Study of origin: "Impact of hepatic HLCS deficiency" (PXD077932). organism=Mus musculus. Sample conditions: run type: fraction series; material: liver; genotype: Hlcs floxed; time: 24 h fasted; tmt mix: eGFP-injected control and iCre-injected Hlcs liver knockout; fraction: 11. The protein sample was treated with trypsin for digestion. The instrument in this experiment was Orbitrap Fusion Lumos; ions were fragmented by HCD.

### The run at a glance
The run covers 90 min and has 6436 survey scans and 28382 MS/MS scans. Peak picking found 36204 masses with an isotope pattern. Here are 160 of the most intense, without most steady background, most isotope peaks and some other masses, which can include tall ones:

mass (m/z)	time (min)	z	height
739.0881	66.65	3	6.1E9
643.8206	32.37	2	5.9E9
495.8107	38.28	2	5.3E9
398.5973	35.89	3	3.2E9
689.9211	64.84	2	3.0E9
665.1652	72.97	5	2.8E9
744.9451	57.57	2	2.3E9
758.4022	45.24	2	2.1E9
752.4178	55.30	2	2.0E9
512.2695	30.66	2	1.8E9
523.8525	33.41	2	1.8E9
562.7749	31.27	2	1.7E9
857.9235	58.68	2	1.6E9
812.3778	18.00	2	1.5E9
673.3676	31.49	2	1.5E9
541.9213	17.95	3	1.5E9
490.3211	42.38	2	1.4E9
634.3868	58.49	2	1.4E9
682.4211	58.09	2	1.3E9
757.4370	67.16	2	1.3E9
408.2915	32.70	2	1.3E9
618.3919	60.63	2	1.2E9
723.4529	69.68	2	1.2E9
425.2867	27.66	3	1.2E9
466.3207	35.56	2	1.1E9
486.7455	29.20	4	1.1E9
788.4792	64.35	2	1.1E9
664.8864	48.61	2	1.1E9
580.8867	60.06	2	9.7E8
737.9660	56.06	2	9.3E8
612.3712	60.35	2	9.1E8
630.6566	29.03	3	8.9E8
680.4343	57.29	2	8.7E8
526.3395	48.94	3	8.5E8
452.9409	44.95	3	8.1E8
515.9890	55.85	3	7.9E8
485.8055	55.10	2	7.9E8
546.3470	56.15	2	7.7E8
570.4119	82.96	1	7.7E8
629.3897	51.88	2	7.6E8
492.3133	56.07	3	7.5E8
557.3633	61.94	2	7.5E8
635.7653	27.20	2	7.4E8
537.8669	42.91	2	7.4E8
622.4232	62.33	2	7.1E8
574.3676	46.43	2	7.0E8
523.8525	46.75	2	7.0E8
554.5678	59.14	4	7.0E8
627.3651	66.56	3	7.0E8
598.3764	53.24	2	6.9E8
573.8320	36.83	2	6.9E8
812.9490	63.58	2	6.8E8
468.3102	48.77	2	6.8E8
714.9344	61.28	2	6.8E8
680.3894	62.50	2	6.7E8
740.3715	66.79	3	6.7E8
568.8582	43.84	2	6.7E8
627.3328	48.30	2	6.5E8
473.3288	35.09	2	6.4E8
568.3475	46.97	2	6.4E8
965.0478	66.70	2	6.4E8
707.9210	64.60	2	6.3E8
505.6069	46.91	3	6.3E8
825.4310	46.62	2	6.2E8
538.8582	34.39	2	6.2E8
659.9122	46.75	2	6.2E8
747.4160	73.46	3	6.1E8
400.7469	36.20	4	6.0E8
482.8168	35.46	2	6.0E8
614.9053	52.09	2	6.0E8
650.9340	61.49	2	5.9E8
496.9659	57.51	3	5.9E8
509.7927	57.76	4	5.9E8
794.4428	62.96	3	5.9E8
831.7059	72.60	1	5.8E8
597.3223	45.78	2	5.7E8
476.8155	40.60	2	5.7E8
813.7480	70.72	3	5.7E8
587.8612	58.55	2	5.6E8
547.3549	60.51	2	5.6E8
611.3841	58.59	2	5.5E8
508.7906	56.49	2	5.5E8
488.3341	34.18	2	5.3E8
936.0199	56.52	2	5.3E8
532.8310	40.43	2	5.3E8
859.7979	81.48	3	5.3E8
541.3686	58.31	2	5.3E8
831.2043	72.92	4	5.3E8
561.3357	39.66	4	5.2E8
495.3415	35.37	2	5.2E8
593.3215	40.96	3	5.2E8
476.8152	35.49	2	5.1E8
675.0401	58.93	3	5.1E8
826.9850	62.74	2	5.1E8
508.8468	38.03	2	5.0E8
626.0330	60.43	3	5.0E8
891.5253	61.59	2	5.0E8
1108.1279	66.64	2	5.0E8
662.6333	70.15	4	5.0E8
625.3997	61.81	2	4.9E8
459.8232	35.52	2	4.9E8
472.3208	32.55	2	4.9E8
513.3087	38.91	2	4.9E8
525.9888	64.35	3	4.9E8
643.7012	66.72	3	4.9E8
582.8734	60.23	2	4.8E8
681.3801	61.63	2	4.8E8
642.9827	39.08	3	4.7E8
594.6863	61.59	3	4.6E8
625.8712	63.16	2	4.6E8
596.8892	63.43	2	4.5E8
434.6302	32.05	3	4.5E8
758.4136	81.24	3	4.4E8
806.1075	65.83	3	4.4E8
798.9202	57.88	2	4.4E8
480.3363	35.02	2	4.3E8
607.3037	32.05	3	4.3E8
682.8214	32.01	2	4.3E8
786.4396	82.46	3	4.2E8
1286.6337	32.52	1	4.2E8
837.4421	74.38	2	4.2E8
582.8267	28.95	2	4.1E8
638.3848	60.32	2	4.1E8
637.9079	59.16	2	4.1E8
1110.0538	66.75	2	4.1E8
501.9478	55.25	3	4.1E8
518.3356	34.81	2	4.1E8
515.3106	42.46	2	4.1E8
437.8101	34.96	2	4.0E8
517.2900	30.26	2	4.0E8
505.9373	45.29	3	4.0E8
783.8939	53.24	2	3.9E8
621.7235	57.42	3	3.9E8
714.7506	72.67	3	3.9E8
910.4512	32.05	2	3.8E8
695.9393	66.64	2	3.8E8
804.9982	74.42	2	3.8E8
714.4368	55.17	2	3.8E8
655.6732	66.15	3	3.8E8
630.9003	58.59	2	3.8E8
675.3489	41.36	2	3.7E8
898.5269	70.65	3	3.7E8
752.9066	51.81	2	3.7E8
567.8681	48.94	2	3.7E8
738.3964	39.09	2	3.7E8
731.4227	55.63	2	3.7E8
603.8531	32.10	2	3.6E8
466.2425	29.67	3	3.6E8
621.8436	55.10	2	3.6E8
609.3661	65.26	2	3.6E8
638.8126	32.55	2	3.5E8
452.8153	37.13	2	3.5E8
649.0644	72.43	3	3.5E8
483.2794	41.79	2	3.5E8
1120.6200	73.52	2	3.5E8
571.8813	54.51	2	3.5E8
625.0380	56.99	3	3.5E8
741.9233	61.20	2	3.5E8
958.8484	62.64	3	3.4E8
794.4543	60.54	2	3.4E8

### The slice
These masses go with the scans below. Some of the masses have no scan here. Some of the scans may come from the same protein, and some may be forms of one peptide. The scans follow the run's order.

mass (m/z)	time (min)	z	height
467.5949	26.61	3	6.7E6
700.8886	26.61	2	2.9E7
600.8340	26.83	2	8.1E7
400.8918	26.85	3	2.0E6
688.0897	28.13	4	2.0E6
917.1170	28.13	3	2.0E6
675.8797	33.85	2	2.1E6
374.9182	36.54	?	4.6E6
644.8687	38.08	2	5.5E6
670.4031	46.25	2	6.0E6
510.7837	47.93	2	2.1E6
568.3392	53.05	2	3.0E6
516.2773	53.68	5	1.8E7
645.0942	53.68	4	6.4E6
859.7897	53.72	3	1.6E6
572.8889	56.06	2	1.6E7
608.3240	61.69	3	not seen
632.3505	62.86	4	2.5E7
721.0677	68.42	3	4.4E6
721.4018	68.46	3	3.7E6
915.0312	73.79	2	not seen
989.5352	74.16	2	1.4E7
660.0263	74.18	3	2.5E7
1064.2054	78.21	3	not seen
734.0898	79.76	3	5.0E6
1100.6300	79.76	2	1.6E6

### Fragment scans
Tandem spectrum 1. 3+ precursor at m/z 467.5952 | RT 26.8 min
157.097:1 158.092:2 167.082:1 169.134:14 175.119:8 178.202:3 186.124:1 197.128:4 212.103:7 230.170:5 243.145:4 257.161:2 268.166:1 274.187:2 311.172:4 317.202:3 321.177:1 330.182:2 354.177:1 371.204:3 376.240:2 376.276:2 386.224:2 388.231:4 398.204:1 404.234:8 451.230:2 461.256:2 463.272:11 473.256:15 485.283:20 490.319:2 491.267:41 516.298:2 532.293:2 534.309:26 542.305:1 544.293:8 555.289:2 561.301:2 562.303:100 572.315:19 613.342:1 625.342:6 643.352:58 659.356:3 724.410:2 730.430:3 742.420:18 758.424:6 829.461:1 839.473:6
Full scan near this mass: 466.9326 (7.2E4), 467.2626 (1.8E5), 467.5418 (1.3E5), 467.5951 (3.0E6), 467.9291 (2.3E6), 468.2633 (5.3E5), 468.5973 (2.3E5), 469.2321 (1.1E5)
Explained peaks:
- 158.092: y1-NH3
- 169.134: internal PV-CO
- 175.119: y1
- 197.128: internal PV
- 212.103: internal PN
- 230.170: whole tag
- 243.145: y4²⁺
- 257.161: y2-NH3
- 268.166: internal APV
- 274.187: y2
- 311.172: internal PNV
- 317.202: b1
- 371.204: y3-NH3
- 376.240: a2
- 386.224: b2-H2O
- 388.231: y3
- 398.204: internal SPNV
- 404.234: b2
- 463.272: a3
- 473.256: b3-H2O
- 485.283: y4
- 491.267: b3
- 534.309: a4
- 544.293: b4-H2O
- 555.289: y5-NH3
- 562.303: b4
- 572.315: y5
- 625.342: y6-H2O
- 643.352: y6
- 659.356: b5
- 724.410: y7-H2O
- 730.430: a6
- 742.420: y7
- 758.424: b6
- 829.461: b7
- 839.473: y8
Leading candidate: [TMT6plex]-SSSAPVASPNVR
Est. probability: 99%

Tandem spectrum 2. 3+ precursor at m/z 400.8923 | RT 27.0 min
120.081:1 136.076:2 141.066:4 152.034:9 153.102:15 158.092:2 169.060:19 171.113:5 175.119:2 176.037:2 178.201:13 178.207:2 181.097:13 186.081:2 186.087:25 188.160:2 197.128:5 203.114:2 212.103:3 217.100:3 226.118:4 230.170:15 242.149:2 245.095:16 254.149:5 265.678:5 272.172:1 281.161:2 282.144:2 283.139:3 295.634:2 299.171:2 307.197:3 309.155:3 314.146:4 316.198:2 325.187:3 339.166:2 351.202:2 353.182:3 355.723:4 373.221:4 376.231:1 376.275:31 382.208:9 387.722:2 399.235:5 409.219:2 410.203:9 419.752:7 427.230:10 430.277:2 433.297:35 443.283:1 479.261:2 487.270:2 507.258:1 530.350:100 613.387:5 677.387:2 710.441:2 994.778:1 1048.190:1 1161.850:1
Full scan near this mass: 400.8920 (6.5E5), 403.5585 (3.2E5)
Explained peaks:
- 158.092: a2
- 169.060: b2-NH3
- 171.113: internal IG
- 186.087: b2
- 217.100: internal PM[Oxidation]-CO
- 226.118: internal GAP
- 230.170: whole tag
- 242.149: internal QI
- 245.095: internal PM[Oxidation]
- 265.678: y3²⁺
- 281.161: b3-H2O
- 282.144: b3-NH3
- 299.171: b3
- 339.166: b4-NH3
- 355.723: y5-CH4SO²⁺
- 376.275: y1
- 387.722: y5²⁺
- 399.235: a5
- 409.219: b5-H2O
- 410.203: b5-NH3
- 427.230: b5
- 433.297: y2
- 507.258: b6-NH3
- 530.350: y3
- 613.387: y4-CH4SO
- 677.387: y4
- 710.441: y5-CH4SO
Leading candidate: GQIGAPM[Oxidation]PGK[TMT6plex]
Est. probability: 99%

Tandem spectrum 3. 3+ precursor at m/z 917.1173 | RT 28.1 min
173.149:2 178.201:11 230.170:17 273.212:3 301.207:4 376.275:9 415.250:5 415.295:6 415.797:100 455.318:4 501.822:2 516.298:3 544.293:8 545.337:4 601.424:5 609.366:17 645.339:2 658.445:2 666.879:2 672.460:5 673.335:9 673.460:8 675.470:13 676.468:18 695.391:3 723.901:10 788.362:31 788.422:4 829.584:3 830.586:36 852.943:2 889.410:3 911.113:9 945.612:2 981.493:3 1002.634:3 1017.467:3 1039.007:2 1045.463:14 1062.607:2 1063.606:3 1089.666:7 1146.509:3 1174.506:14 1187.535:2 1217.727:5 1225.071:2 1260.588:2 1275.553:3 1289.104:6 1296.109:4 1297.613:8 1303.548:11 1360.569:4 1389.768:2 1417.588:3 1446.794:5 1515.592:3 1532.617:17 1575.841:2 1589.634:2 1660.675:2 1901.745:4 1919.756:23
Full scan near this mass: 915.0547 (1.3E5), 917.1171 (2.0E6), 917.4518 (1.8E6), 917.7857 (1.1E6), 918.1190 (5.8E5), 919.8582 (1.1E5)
Explained peaks:
- 230.170: whole tag
- 273.212: a1
- 301.207: b1
- 376.275: y1
- 415.250: b2
- 415.797: y3²⁺
- 455.318: internal PK[TMT6plex]
- 501.822: y5²⁺
- 516.298: a3
- 544.293: b3
- 545.337: y6²⁺
- 609.366: y8²⁺
- 645.339: a4
- 666.879: y9²⁺
- 673.335: b4
- 695.391: y10²⁺
- 723.901: y11²⁺
- 788.362: b5
- 788.422: y12²⁺
- 830.586: y3
- 852.943: y13²⁺
- 911.113: prec-H2O³⁺
- 945.612: y4
- 981.493: y15²⁺
- 1002.634: y5
- 1017.467: a7
- 1039.007: y16²⁺
- 1045.463: b7
- 1089.666: y6
- 1146.509: a8
- 1174.506: b8
- 1187.535: b19²⁺
- 1217.727: y8
- 1225.071: y19²⁺
- 1275.553: a9
- 1303.548: b9
- 1360.569: b10
- 1389.768: y10
- 1417.588: b11
- 1446.794: y11
- 1515.592: b12-NH3
- 1532.617: b12
- 1575.841: y12
- 1589.634: b13
- 1660.675: b14
- 1901.745: b17-H2O
- 1919.756: b17
Leading candidate: [TMT6plex]-ANEEDEQEEGGDGASGDPK[TMT6plex]K[TMT6plex]
Est. probability: 99%

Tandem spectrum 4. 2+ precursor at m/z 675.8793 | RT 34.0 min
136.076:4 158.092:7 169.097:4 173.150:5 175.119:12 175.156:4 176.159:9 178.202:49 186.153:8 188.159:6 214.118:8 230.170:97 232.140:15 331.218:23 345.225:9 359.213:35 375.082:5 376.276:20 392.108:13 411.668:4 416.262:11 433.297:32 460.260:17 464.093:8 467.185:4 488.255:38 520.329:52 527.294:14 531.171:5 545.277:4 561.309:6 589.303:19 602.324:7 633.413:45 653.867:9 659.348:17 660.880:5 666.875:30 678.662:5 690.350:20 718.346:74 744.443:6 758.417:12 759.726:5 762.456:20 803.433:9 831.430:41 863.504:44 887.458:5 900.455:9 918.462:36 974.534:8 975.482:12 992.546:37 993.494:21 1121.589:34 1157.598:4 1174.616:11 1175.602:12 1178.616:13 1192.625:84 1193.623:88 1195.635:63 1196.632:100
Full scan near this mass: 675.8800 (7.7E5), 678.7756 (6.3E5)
Explained peaks:
- 230.170: whole tag
- 331.218: a1
- 359.213: b1
- 376.276: y1
- 433.297: y2
- 460.260: a2
- 488.255: b2
- 520.329: y3
- 561.309: a3
- 589.303: b3
- 633.413: y4
- 666.875: prec-H2O²⁺
- 690.350: a4
- 718.346: b4
- 744.443: y5-H2O
- 762.456: y5
- 803.433: a5
- 831.430: b5
- 863.504: y6
- 900.455: b6-H2O
- 918.462: b6
- 974.534: y7-H2O
- 975.482: b7
- 992.546: y7
Leading candidate: [TMT6plex]-EETELSGK[TMT6plex]
Est. probability: 99%

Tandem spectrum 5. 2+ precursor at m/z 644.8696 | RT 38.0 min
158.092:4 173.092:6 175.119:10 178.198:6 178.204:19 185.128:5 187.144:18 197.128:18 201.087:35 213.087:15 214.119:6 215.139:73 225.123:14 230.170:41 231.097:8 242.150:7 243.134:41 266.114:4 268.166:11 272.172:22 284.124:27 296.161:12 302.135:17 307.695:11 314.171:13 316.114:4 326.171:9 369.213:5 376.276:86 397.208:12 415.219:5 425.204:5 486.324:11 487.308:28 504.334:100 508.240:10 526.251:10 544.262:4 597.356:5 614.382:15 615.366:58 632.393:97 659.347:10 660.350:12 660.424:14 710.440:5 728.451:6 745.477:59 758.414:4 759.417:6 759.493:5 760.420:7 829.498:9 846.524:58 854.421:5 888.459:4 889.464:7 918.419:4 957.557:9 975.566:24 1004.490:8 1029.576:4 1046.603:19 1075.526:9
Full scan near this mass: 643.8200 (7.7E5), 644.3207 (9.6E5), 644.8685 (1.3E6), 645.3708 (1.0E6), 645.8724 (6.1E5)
Explained peaks:
- 173.092: internal AE-CO
- 185.128: internal LA
- 201.087: internal AE
- 213.087: internal ET-H2O
- 215.139: a2
- 225.123: b2-H2O
- 230.170: whole tag
- 231.097: internal ET
- 242.150: internal LQ
- 243.134: b2
- 284.124: internal AET-H2O
- 296.161: b3-H2O
- 302.135: internal AET
- 314.171: b3
- 376.276: y1
- 415.219: internal LAET
- 425.204: b4-H2O
- 486.324: y2-H2O
- 487.308: y2-NH3
- 504.334: y2
- 526.251: b5-H2O
- 544.262: b5
- 614.382: y3-H2O
- 615.366: y3-NH3
- 632.393: y3
- 728.451: y4-NH3
- 745.477: y4
- 829.498: y5-NH3
- 846.524: y5
- 957.557: y6-H2O
- 975.566: y6
- 1029.576: y7-NH3
- 1046.603: y7
Leading candidate: ELAETLQQK[TMT6plex]
Est. probability: 99%

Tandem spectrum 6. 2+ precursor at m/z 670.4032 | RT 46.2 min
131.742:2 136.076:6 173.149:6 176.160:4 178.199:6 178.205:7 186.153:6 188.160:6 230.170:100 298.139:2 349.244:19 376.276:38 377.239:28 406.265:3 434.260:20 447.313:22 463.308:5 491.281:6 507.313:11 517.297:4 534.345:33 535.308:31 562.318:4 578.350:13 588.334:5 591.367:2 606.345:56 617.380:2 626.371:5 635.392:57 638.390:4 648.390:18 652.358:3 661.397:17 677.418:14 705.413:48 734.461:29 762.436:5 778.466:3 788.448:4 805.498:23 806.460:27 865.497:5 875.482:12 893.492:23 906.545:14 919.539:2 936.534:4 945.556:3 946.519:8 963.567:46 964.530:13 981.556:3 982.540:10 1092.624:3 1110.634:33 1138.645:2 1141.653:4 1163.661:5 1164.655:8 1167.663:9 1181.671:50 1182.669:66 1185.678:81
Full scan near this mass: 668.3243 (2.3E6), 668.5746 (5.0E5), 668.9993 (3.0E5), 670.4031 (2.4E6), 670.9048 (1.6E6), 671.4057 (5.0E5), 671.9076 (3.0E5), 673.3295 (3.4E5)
Explained peaks:
- 230.170: whole tag
- 349.244: a1
- 376.276: y1
- 377.239: b1
- 406.265: a2
- 434.260: b2
- 447.313: y2
- 507.313: a3
- 517.297: b3-H2O
- 534.345: y3
- 535.308: b3
- 578.350: a4
- 588.334: b4-H2O
- 606.345: b4
- 617.380: y4-H2O
- 635.392: y4
- 661.397: prec-H2O²⁺
- 677.418: a5
- 705.413: b5
- 734.461: y5
- 778.466: a6
- 788.448: b6-H2O
- 805.498: y6
- 806.460: b6
- 865.497: a7
- 875.482: b7-H2O
- 893.492: b7
- 906.545: y7
- 936.534: a8
- 945.556: y8-H2O
- 946.519: b8-H2O
- 963.567: y8
- 964.530: b8
Leading candidate: [TMT6plex]-FGTAVTSAK[TMT6plex]
Est. probability: 99%

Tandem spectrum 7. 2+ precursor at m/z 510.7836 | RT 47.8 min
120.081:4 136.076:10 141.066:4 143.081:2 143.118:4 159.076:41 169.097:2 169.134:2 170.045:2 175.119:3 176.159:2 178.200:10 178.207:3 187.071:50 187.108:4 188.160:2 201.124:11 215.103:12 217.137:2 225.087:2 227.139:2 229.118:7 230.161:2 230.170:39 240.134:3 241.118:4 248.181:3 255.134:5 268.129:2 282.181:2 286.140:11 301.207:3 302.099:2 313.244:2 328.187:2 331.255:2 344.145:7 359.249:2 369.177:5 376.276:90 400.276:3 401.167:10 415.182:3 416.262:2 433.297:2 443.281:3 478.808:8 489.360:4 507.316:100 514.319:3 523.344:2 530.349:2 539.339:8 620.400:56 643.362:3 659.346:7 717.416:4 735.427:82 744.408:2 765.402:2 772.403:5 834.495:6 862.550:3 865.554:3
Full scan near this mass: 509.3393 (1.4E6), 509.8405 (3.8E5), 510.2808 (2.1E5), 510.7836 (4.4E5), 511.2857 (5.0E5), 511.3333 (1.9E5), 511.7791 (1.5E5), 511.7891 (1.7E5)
Explained peaks:
- 159.076: a2
- 187.071: b2
- 187.108: internal VD-CO
- 201.124: internal DL-CO
- 215.103: internal VD
- 229.118: internal DL
- 230.170: whole tag
- 268.129: b3-H2O
- 286.140: b3
- 328.187: internal VDL
- 359.249: y1-NH3
- 376.276: y1
- 401.167: b4
- 507.316: y2
- 620.400: y3
- 717.416: y4-H2O
- 735.427: y4
- 834.495: y5
Leading candidate: DAVDLMK[TMT6plex]
Est. probability: 95%

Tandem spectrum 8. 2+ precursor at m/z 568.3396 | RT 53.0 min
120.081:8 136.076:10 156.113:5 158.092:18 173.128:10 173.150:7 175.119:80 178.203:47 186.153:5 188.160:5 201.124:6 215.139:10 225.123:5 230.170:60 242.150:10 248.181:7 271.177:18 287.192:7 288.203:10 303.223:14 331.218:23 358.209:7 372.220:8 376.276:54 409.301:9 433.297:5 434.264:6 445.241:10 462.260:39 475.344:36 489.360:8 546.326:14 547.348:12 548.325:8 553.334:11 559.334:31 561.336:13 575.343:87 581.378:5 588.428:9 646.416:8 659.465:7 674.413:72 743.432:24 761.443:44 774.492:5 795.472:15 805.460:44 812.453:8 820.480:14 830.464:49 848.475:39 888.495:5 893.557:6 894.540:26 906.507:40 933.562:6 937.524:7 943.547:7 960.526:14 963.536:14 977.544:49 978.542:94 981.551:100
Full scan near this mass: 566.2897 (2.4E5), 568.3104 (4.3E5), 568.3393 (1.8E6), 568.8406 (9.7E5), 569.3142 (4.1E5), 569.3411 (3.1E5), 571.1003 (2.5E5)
Explained peaks:
- 158.092: y1-NH3
- 173.128: internal SL-CO
- 175.119: y1
- 201.124: internal SL
- 230.170: whole tag
- 271.177: y2-NH3
- 288.203: y2
- 303.223: a1
- 331.218: b1
- 358.209: y3-NH3
- 434.264: a2
- 445.241: y4-NH3
- 462.260: b2
- 547.348: a3
- 559.334: prec-H2O²⁺
- 561.336: y5
- 575.343: b3
- 646.416: a4
- 674.413: b4
- 743.432: b5-H2O
- 761.443: b5
- 805.460: y7
- 820.480: a6
- 830.464: b6-H2O
- 848.475: b6
- 943.547: b7-H2O
Leading candidate: [TMT6plex]-TMLVSSLR
Est. probability: 99%

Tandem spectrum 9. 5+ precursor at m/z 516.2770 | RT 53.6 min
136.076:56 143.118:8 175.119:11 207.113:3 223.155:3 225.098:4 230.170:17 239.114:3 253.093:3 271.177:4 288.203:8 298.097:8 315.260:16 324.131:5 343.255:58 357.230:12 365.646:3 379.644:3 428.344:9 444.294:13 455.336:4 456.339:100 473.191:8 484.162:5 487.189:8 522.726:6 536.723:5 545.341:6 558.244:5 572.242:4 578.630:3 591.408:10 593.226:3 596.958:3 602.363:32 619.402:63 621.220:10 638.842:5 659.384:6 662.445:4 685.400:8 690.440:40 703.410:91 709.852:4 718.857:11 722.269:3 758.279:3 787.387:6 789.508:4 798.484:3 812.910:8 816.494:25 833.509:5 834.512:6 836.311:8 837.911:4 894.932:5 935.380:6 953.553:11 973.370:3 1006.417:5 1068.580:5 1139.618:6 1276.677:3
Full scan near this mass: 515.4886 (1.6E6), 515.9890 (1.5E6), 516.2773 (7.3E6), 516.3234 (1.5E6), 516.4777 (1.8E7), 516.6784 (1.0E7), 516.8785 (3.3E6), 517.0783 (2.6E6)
Explained peaks:
- 136.076: imm Y
- 175.119: y1
- 225.098: internal DH-CO
- 230.170: whole tag
- 239.114: internal TH
- 253.093: internal DH
- 271.177: y2-NH3
- 288.203: y2
- 298.097: internal HC[Carbamidomethyl]
- 315.260: a1
- 324.131: internal HAD
- 343.255: b1
- 428.344: a2
- 444.294: y4
- 456.339: b2
- 484.162: internal C[Carbamidomethyl]HAD
- 545.341: y5
- 591.408: a3
- 596.958: y16³⁺
- 602.363: y6
- 619.402: b3
- 638.842: y12²⁺
- 662.445: a4
- 685.400: y7-H2O
- 690.440: b4
- 703.410: y7
- 709.852: y13-H2O²⁺
- 718.857: y13²⁺
- 787.387: y14²⁺
- 789.508: b5
- 798.484: y8-H2O
- 812.910: b12²⁺
- 816.494: y8
- 837.911: y15²⁺
- 894.932: y16²⁺
- 953.553: y9
- 1068.580: y10
- 1139.618: y11
- 1276.677: y12
Leading candidate: [TMT6plex]-LLYAVNTHC[Carbamidomethyl]HADHITGTGVLR
Est. probability: 99%

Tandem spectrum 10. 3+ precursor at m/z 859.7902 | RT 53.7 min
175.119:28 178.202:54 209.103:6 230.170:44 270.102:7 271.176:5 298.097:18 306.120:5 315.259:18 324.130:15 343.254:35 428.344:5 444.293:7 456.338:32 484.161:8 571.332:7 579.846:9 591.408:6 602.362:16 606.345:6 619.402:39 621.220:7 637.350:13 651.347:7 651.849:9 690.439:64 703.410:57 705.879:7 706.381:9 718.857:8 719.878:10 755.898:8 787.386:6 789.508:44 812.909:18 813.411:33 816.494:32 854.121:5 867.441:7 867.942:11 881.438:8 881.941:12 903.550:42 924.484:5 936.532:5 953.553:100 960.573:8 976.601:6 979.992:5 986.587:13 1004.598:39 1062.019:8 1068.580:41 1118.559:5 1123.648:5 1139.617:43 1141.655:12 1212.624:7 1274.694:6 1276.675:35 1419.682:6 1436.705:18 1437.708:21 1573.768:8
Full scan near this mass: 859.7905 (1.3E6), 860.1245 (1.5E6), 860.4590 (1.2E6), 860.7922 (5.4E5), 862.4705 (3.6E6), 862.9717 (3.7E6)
The same neutral mass as scan 9, at another charge and at about the same time. The peaks in common include that scan's y7, y8, y9, y10, y11, y12, y13²⁺ and y14²⁺.
Explained peaks:
- 175.119: y1
- 209.103: internal HA
- 230.170: whole tag
- 270.102: internal HC[Carbamidomethyl]-CO
- 271.176: y2-NH3
- 298.097: internal HC[Carbamidomethyl]
- 315.259: a1
- 324.130: internal HAD
- 343.254: b1
- 428.344: a2
- 444.293: y4
- 456.338: b2
- 484.161: internal C[Carbamidomethyl]HAD
- 571.332: b8²⁺
- 591.408: a3
- 602.362: y6
- 619.402: b3
- 651.347: b9²⁺
- 651.849: b9²⁺ iso1
- 690.439: b4
- 703.410: y7
- 718.857: y13²⁺
- 719.878: b10²⁺
- 787.386: y14²⁺
- 789.508: b5
- 812.909: b12²⁺
- 813.411: b12²⁺ iso1
- 816.494: y8
- 854.121: prec-NH3³⁺
- 881.438: b13²⁺
- 881.941: b13²⁺ iso1
- 903.550: b6
- 936.532: y9-NH3
- 953.553: y9
- 976.601: a7
- 979.992: y18²⁺
- 986.587: b7-H2O
- 1004.598: b7
- 1068.580: y10
- 1123.648: b8-H2O
- 1139.617: y11
- 1141.655: b8
- 1276.675: y12
- 1419.682: y13-NH3
- 1436.705: y13
- 1437.708: y13 iso1
- 1573.768: y14
Leading candidate: [TMT6plex]-LLYAVNTHC[Carbamidomethyl]HADHITGTGVLR
Est. probability: 99%

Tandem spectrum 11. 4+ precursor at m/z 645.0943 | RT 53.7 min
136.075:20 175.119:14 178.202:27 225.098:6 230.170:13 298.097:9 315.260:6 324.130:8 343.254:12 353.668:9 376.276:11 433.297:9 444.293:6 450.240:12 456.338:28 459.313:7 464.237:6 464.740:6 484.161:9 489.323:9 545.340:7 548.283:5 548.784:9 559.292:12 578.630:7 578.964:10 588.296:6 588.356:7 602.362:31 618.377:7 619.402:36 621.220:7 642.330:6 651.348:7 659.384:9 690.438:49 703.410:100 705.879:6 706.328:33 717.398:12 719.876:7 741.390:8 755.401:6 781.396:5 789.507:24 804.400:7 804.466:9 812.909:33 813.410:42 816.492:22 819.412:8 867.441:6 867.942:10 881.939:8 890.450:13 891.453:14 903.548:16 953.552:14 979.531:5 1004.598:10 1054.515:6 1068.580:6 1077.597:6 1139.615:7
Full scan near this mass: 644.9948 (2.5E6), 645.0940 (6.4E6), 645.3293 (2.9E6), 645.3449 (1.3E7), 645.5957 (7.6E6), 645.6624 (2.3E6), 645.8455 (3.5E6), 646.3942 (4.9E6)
Same neutral mass as scan 9, in a different charge state and at about the same time. The peaks in common include scan 9's y4, y5, y6, y7, y8, y9, y10 and y11.
Explained peaks:
- 136.075: imm Y
- 175.119: y1
- 230.170: whole tag
- 298.097: internal HC[Carbamidomethyl]
- 315.260: a1
- 324.130: internal HAD
- 343.254: b1
- 444.293: y4
- 456.338: b2
- 484.161: internal C[Carbamidomethyl]HAD
- 545.340: y5
- 602.362: y6
- 619.402: b3
- 651.348: b9²⁺
- 690.438: b4
- 703.410: y7
- 719.876: b10²⁺
- 755.401: b11²⁺
- 789.507: b5
- 804.400: b12-NH3²⁺
- 812.909: b12²⁺
- 813.410: b12²⁺ iso1
- 816.492: y8
- 903.548: b6
- 953.552: y9
- 1004.598: b7
- 1068.580: y10
- 1139.615: y11
Leading candidate: [TMT6plex]-LLYAVNTHC[Carbamidomethyl]HADHITGTGVLR
Est. probability: 99%
Looks chimeric with: [TMT6plex]-EEAM[Oxidation]IAYVEEM[Oxidation]K[TMT6plex] (3+), giving y1 376.276, b3 559.292, b4 706.328, y4 781.396, b5 819.412, b6 890.450

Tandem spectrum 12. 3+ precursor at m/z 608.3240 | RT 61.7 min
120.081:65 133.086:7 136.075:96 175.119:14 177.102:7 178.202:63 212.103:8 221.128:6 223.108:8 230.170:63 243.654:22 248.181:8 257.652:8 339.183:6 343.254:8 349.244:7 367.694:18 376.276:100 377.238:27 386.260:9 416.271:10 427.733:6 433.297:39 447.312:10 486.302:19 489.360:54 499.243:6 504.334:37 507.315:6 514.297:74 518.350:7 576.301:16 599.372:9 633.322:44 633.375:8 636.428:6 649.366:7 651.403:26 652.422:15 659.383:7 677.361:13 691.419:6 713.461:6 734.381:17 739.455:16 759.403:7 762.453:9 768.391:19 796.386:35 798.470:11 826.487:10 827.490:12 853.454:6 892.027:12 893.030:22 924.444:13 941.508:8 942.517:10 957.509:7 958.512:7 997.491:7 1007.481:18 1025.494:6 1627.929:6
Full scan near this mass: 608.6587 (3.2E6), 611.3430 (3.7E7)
Explained peaks:
- 120.081: imm F
- 136.075: imm Y
- 230.170: whole tag
- 376.276: y1
- 416.271: b2
- 433.297: y2
- 504.334: y3
- 514.297: y7²⁺
- 576.301: b3
- 633.322: b4
- 651.403: y4
- 768.391: a5
- 796.386: b5
- 798.470: y5
- 924.444: b6
- 997.491: a7
- 1007.481: b7-H2O
- 1025.494: b7
Leading candidate: [TMT6plex]-SVC[Carbamidomethyl]GYQTFFAGK[TMT6plex]
Est. probability: 99%

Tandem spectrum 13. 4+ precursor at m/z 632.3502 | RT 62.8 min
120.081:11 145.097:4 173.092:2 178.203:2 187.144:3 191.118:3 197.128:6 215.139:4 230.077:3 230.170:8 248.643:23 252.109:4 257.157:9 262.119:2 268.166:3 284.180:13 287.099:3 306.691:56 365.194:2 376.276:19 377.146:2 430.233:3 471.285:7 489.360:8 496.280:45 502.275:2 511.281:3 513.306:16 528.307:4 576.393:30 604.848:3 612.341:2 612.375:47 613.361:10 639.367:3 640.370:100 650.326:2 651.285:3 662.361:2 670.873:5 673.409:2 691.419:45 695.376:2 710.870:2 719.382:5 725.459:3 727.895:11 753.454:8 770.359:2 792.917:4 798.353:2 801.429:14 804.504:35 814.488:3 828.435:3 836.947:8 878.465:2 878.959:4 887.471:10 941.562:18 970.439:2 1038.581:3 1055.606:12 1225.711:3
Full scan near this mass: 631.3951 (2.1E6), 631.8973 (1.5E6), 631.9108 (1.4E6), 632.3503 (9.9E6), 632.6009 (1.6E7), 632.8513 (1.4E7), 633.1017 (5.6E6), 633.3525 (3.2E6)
Explained peaks: none
Leading candidate: unidentified

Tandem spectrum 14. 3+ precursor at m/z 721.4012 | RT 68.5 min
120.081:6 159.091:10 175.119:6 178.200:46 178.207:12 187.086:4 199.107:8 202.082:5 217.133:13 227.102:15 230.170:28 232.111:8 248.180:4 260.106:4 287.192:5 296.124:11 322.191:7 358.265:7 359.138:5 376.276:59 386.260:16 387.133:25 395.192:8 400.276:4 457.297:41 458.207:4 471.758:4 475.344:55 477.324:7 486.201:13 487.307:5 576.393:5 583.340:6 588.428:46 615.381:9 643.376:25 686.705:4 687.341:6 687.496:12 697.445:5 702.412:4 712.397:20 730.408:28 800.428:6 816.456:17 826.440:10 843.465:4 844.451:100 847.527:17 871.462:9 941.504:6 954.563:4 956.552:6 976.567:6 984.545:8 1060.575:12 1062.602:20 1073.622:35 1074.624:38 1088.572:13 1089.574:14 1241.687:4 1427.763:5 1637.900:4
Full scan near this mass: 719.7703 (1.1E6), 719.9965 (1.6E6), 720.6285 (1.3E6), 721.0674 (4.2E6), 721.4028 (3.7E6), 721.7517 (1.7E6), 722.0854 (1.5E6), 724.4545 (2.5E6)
Explained peaks:
- 120.081: imm F
- 159.091: imm W
- 199.107: internal PE-CO
- 202.082: internal SN
- 227.102: internal PE
- 230.170: whole tag
- 232.111: internal C[Carbamidomethyl]V-CO
- 260.106: internal C[Carbamidomethyl]V
- 287.192: b1
- 358.265: a2
- 376.276: y1
- 386.260: b2
- 387.133: internal PEC[Carbamidomethyl]
- 457.297: b3
- 475.344: y2
- 486.201: internal PEC[Carbamidomethyl]V
- 588.428: y3
- 615.381: a4
- 643.376: b4
- 687.496: y4
- 702.412: a5
- 712.397: b5-H2O
- 730.408: b5
- 816.456: a6
- 826.440: b6-H2O
- 844.451: b6
- 847.527: y5
- 941.504: b7
- 976.567: y6
- 1060.575: a8
- 1073.622: y7
- 1074.624: y7 iso1
- 1088.572: b8
- 1089.574: b8 iso1
Leading candidate: [TMT6plex]-GVAWSNPFPEC[Carbamidomethyl]VIVK[TMT6plex] selected as M+1
Est. probability: 99%

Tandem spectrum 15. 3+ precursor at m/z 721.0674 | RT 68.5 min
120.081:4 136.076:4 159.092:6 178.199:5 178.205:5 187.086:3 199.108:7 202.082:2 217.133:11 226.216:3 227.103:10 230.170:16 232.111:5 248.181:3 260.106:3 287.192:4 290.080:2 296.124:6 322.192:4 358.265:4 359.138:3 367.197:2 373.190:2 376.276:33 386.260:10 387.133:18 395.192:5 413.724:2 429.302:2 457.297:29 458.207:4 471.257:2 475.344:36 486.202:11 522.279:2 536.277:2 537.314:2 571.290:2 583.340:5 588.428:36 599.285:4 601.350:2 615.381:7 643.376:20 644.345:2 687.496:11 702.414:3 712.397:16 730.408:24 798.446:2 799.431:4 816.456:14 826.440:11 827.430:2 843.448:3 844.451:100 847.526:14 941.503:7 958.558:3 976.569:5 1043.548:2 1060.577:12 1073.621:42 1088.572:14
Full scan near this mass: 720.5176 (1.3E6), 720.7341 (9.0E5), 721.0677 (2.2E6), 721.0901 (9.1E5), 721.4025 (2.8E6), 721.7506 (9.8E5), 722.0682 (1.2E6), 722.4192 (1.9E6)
Explained peaks:
- 120.081: imm F
- 159.092: imm W
- 199.108: internal PE-CO
- 202.082: internal SN
- 227.103: internal PE
- 230.170: whole tag
- 232.111: internal C[Carbamidomethyl]V-CO
- 260.106: internal C[Carbamidomethyl]V
- 287.192: b1
- 290.080: internal EC[Carbamidomethyl]
- 358.265: a2
- 373.190: internal C[Carbamidomethyl]VI
- 376.276: y1
- 386.260: b2
- 387.133: internal PEC[Carbamidomethyl]
- 429.302: a3
- 457.297: b3
- 475.344: y2
- 486.202: internal PEC[Carbamidomethyl]V
- 537.314: y7²⁺
- 588.428: y3
- 599.285: internal PEC[Carbamidomethyl]VI
- 615.381: a4
- 643.376: b4
- 687.496: y4
- 702.414: a5
- 712.397: b5-H2O
- 730.408: b5
- 816.456: a6
- 826.440: b6-H2O
- 827.430: b6-NH3
- 844.451: b6
- 847.526: y5
- 941.503: b7
- 958.558: y6-H2O
- 976.569: y6
- 1060.577: a8
- 1073.621: y7
- 1088.572: b8
Leading candidate: [TMT6plex]-GVAWSNPFPEC[Carbamidomethyl]VIVK[TMT6plex]
Est. probability: 99%

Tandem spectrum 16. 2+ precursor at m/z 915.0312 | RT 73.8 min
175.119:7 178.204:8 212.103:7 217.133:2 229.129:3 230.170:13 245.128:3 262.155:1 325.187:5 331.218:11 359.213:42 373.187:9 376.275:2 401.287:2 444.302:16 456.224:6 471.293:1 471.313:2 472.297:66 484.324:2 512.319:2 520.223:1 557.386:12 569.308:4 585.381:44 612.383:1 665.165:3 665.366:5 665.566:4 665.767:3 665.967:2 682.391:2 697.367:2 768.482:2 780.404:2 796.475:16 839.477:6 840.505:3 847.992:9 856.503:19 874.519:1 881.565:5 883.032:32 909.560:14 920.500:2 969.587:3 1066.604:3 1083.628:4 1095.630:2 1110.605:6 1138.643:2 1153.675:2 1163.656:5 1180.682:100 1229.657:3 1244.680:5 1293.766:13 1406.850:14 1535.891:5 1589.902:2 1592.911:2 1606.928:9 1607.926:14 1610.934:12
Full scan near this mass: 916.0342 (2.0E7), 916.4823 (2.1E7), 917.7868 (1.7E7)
Explained peaks:
- 175.119: y1
- 230.170: whole tag
- 325.187: internal IPN
- 331.218: a1
- 359.213: b1
- 373.187: internal PFQ
- 401.287: y3
- 444.302: a2
- 472.297: b2
- 484.324: y4-CH4SO
- 520.223: internal PFQM[Oxidation]
- 557.386: a3
- 569.308: internal PNIPF
- 585.381: b3
- 612.383: y5-CH4SO
- 697.367: internal PNIPFQ
- 768.482: a5
- 796.475: b5
- 856.503: y7-CH4SO
- 881.565: a6
- 883.032: prec-CH4SO²⁺
- 909.560: b6
- 920.500: y7
- 969.587: y8-CH4SO
- 1083.628: y9-CH4SO
- 1153.675: b8
- 1180.682: y10-CH4SO
- 1244.680: y10
- 1293.766: y11-CH4SO
- 1406.850: y12-CH4SO
Leading candidate: [TMT6plex]-ELIPNIPFQM[Oxidation]LLR
Est. probability: 99%

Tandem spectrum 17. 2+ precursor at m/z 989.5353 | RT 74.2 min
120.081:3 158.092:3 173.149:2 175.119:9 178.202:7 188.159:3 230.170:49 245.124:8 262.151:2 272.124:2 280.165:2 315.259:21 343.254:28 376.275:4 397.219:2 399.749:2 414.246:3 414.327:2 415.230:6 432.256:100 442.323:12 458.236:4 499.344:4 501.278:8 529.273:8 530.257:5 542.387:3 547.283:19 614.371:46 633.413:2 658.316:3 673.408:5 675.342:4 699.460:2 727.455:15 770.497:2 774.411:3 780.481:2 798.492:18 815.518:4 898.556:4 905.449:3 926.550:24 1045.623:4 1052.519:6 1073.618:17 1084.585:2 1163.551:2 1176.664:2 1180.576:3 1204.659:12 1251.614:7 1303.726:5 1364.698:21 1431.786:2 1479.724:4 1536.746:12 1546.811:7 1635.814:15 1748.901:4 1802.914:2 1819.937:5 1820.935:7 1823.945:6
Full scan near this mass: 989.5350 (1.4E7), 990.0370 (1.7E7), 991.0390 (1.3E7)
Explained peaks:
- 120.081: imm F
- 158.092: y1-NH3
- 175.119: y1
- 230.170: whole tag
- 245.124: y2-NH3
- 262.151: y2
- 272.124: internal VGD
- 315.259: a1
- 343.254: b1
- 414.246: y4-H2O
- 414.327: a2
- 415.230: y4-NH3
- 432.256: y4
- 442.323: b2
- 499.344: b3
- 529.273: y5-H2O
- 530.257: y5-NH3
- 547.283: y5
- 614.371: b4
- 658.316: y6-NH3
- 675.342: y6
- 699.460: a5
- 727.455: b5
- 770.497: a6
- 774.411: y7
- 780.481: b6-H2O
- 798.492: b6
- 898.556: a7
- 905.449: y8
- 926.550: b7
- 1045.623: a8
- 1052.519: y9
- 1073.618: b8
- 1163.551: y10-NH3
- 1176.664: a9
- 1180.576: y10
- 1204.659: b9
- 1251.614: y11
- 1303.726: b10
- 1364.698: y12
- 1431.786: b11
- 1479.724: y13
- 1536.746: y14
- 1546.811: b12
- 1635.814: y15
Leading candidate: [TMT6plex]-IVGDLAQFMVQN[Deamidated]GLSR
Est. probability: 99%

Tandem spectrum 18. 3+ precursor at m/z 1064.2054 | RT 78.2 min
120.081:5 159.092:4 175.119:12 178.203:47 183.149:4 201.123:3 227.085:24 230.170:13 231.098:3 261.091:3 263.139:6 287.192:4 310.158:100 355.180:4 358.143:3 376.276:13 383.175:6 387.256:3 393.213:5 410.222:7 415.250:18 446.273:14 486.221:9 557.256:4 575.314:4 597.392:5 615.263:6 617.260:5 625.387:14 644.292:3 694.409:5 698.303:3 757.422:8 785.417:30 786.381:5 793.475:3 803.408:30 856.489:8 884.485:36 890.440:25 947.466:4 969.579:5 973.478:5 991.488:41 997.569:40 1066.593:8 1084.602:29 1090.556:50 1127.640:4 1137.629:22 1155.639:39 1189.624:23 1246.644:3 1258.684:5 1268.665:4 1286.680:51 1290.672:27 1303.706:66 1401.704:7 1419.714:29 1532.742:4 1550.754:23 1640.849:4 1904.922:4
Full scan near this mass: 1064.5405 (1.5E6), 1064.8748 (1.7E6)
Explained peaks:
- 175.119: y1
- 201.123: internal LS
- 230.170: whole tag
- 231.098: internal ET
- 261.091: internal ME
- 287.192: b1
- 358.143: internal PME
- 387.256: a2
- 415.250: b2
- 446.273: y4
- 486.221: internal MK[Biotin]
- 557.256: internal AMK[Biotin]
- 575.314: y5
- 597.392: a4
- 615.263: internal K[Biotin]ME
- 617.260: internal MK[Biotin]M
- 625.387: b4
- 644.292: internal SAMK[Biotin]
- 757.422: a5
- 785.417: b5
- 786.381: y7-NH3
- 803.408: y7
- 856.489: a6
- 884.485: b6
- 890.440: y8
- 969.579: a7
- 973.478: y9-H2O
- 991.488: y9
- 997.569: b7
- 1066.593: b8-H2O
- 1084.602: b8
- 1090.556: y10
- 1127.640: a9
- 1137.629: b9-H2O
- 1155.639: b9
- 1189.624: y11
- 1258.684: a10
- 1268.665: b10-H2O
- 1286.680: b10
- 1290.672: y12
- 1419.714: y13
- 1532.742: y14-H2O
- 1550.754: y14
- 1640.849: b11
- 1904.922: y15
Leading candidate: [TMT6plex]-GQPLC[Carbamidomethyl]VLSAMK[Biotin]METVVTSPMEGTIR
Est. probability: 90%

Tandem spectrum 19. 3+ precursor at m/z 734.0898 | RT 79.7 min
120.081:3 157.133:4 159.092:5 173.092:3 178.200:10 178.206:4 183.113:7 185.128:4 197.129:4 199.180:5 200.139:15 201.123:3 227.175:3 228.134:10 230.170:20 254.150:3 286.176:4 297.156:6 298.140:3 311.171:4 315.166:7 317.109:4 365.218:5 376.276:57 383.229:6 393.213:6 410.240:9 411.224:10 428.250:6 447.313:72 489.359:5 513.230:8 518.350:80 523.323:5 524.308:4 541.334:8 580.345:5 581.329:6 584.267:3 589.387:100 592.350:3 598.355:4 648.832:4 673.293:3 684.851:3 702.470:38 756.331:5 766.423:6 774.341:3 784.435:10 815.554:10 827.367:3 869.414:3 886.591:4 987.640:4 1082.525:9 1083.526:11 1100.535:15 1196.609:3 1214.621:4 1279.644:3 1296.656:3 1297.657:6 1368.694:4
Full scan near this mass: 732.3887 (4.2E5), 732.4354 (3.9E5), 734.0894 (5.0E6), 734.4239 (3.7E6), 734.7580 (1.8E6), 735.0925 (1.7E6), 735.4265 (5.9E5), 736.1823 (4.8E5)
Explained peaks:
- 157.133: internal AL-CO
- 159.092: imm W
- 173.092: internal TA
- 183.113: internal SL-H2O
- 185.128: internal AL
- 199.180: internal LL-CO
- 200.139: a2
- 201.123: internal SL
- 227.175: internal LL
- 228.134: b2
- 230.170: whole tag
- 286.176: internal ITA
- 297.156: b3-H2O
- 298.140: b3-NH3
- 315.166: b3
- 317.109: internal SDGG
- 376.276: y1
- 410.240: b4-H2O
- 411.224: b4-NH3
- 428.250: b4
- 447.313: y2
- 518.350: y3
- 523.323: b5-H2O
- 524.308: b5-NH3
- 541.334: b5
- 580.345: b6-H2O
- 581.329: b6-NH3
- 589.387: y4
- 598.355: b6
- 702.470: y5
- 766.423: b7-H2O
- 784.435: b7
- 815.554: y6
- 886.591: y7
- 987.640: y8
- 1082.525: b11-H2O
- 1083.526: b11-H2O iso1
- 1100.535: b11
- 1296.656: b13-H2O
Leading candidate: QVSLLGWSDGGITALIAAAK[TMT6plex]
Est. probability: 99%

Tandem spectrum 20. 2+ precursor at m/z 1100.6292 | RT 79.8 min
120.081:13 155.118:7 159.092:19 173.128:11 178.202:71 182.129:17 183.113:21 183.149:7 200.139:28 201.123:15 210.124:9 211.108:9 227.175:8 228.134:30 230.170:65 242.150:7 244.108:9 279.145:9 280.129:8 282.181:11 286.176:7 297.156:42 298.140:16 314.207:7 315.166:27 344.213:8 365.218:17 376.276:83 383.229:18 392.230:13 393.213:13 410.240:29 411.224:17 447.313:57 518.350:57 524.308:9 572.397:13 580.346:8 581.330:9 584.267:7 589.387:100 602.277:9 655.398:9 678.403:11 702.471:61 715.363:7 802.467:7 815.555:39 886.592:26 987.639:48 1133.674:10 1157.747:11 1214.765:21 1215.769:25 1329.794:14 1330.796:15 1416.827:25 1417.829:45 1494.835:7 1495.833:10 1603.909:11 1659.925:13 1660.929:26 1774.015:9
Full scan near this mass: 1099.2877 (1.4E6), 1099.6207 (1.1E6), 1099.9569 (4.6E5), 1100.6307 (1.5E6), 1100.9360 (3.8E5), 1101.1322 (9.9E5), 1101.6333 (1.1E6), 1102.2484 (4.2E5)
The same neutral mass as scan 19, in a different charge state and at about the same time. Shared peaks include that scan's y1, y2, y3, y4, y5, y6, y7 and y8.
Explained peaks:
- 159.092: imm W
- 173.128: internal SL-CO
- 183.113: internal SL-H2O
- 200.139: a2
- 201.123: internal SL
- 210.124: b2-H2O
- 211.108: b2-NH3
- 227.175: internal LL
- 228.134: b2
- 230.170: whole tag
- 244.108: internal GW
- 286.176: internal ITA
- 297.156: b3-H2O
- 298.140: b3-NH3
- 314.207: internal SLL
- 315.166: b3
- 376.276: y1
- 410.240: b4-H2O
- 411.224: b4-NH3
- 447.313: y2
- 518.350: y3
- 524.308: b5-NH3
- 580.346: b6-H2O
- 581.330: b6-NH3
- 589.387: y4
- 702.471: y5
- 815.555: y6
- 886.592: y7
- 987.639: y8
- 1157.747: y10
- 1214.765: y11
- 1215.769: y11 iso1
- 1329.794: y12
- 1330.796: y12 iso1
- 1416.827: y13
- 1659.925: y15
Leading candidate: QVSLLGWSDGGITALIAAAK[TMT6plex]
Est. probability: 99%

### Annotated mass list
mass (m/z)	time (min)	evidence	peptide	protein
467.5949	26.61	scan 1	[TMT6plex]-SSSAPVASPNVR	Pc
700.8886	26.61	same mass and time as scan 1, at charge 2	[TMT6plex]-SSSAPVASPNVR	Pc
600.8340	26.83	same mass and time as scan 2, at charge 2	GQIGAPM[Oxidation]PGK[TMT6plex]	Pc
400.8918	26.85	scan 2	GQIGAPM[Oxidation]PGK[TMT6plex]	Pc
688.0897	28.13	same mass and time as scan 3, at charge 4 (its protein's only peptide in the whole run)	[TMT6plex]-ANEEDEQEEGGDGASGDPK[TMT6plex]K[TMT6plex]	Pdap1 (rests on one peptide)
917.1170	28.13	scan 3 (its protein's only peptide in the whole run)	[TMT6plex]-ANEEDEQEEGGDGASGDPK[TMT6plex]K[TMT6plex]	Pdap1 (rests on one peptide)
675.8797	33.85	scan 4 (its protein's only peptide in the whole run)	[TMT6plex]-EETELSGK[TMT6plex]	Sart3 (rests on one peptide)
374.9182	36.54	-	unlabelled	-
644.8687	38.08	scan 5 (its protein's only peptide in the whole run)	ELAETLQQK[TMT6plex]	Ptrhd1 (rests on one peptide)
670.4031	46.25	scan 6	[TMT6plex]-FGTAVTSAK[TMT6plex]	Bphl
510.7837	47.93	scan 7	DAVDLMK[TMT6plex]	Bphl
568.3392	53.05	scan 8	[TMT6plex]-TMLVSSLR	Pc
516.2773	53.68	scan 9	[TMT6plex]-LLYAVNTHC[Carbamidomethyl]HADHITGTGVLR	Ethe1
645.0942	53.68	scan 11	[TMT6plex]-LLYAVNTHC[Carbamidomethyl]HADHITGTGVLR	Ethe1
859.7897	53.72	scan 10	[TMT6plex]-LLYAVNTHC[Carbamidomethyl]HADHITGTGVLR	Ethe1
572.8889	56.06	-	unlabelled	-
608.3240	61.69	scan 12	[TMT6plex]-SVC[Carbamidomethyl]GYQTFFAGK[TMT6plex]	Gns
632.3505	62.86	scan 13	unlabelled	-
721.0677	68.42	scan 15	[TMT6plex]-GVAWSNPFPEC[Carbamidomethyl]VIVK[TMT6plex]	C4bpa
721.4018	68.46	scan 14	[TMT6plex]-GVAWSNPFPEC[Carbamidomethyl]VIVK[TMT6plex] selected as M+1	C4bpa
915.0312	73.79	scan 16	[TMT6plex]-ELIPNIPFQM[Oxidation]LLR	Pc
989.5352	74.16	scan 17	[TMT6plex]-IVGDLAQFMVQN[Deamidated]GLSR	Pc
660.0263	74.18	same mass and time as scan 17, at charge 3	[TMT6plex]-IVGDLAQFMVQN[Deamidated]GLSR	Pc
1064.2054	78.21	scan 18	[TMT6plex]-GQPLC[Carbamidomethyl]VLSAMK[Biotin]METVVTSPMEGTIR	Pc
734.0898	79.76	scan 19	QVSLLGWSDGGITALIAAAK[TMT6plex]	Bphl
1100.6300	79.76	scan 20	QVSLLGWSDGGITALIAAAK[TMT6plex]	Bphl

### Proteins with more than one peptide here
- Scans 1, 2, 8, 16, 17 and 18: 6 peptides of Pyruvate carboxylase, mitochondrial (Pc, Q05920). These scans cover residues 19-30, 632-644, 753-760, 913-928, 1110-1119 and 1134-1158 of its 1178 residues.
- Scans 6, 7, 19 and 20: 3 peptides of Serine hydrolase BPHL (Bphl, Q8R164). These scans cover residues 35-43, 120-126 and 132-151 of its 291 residues.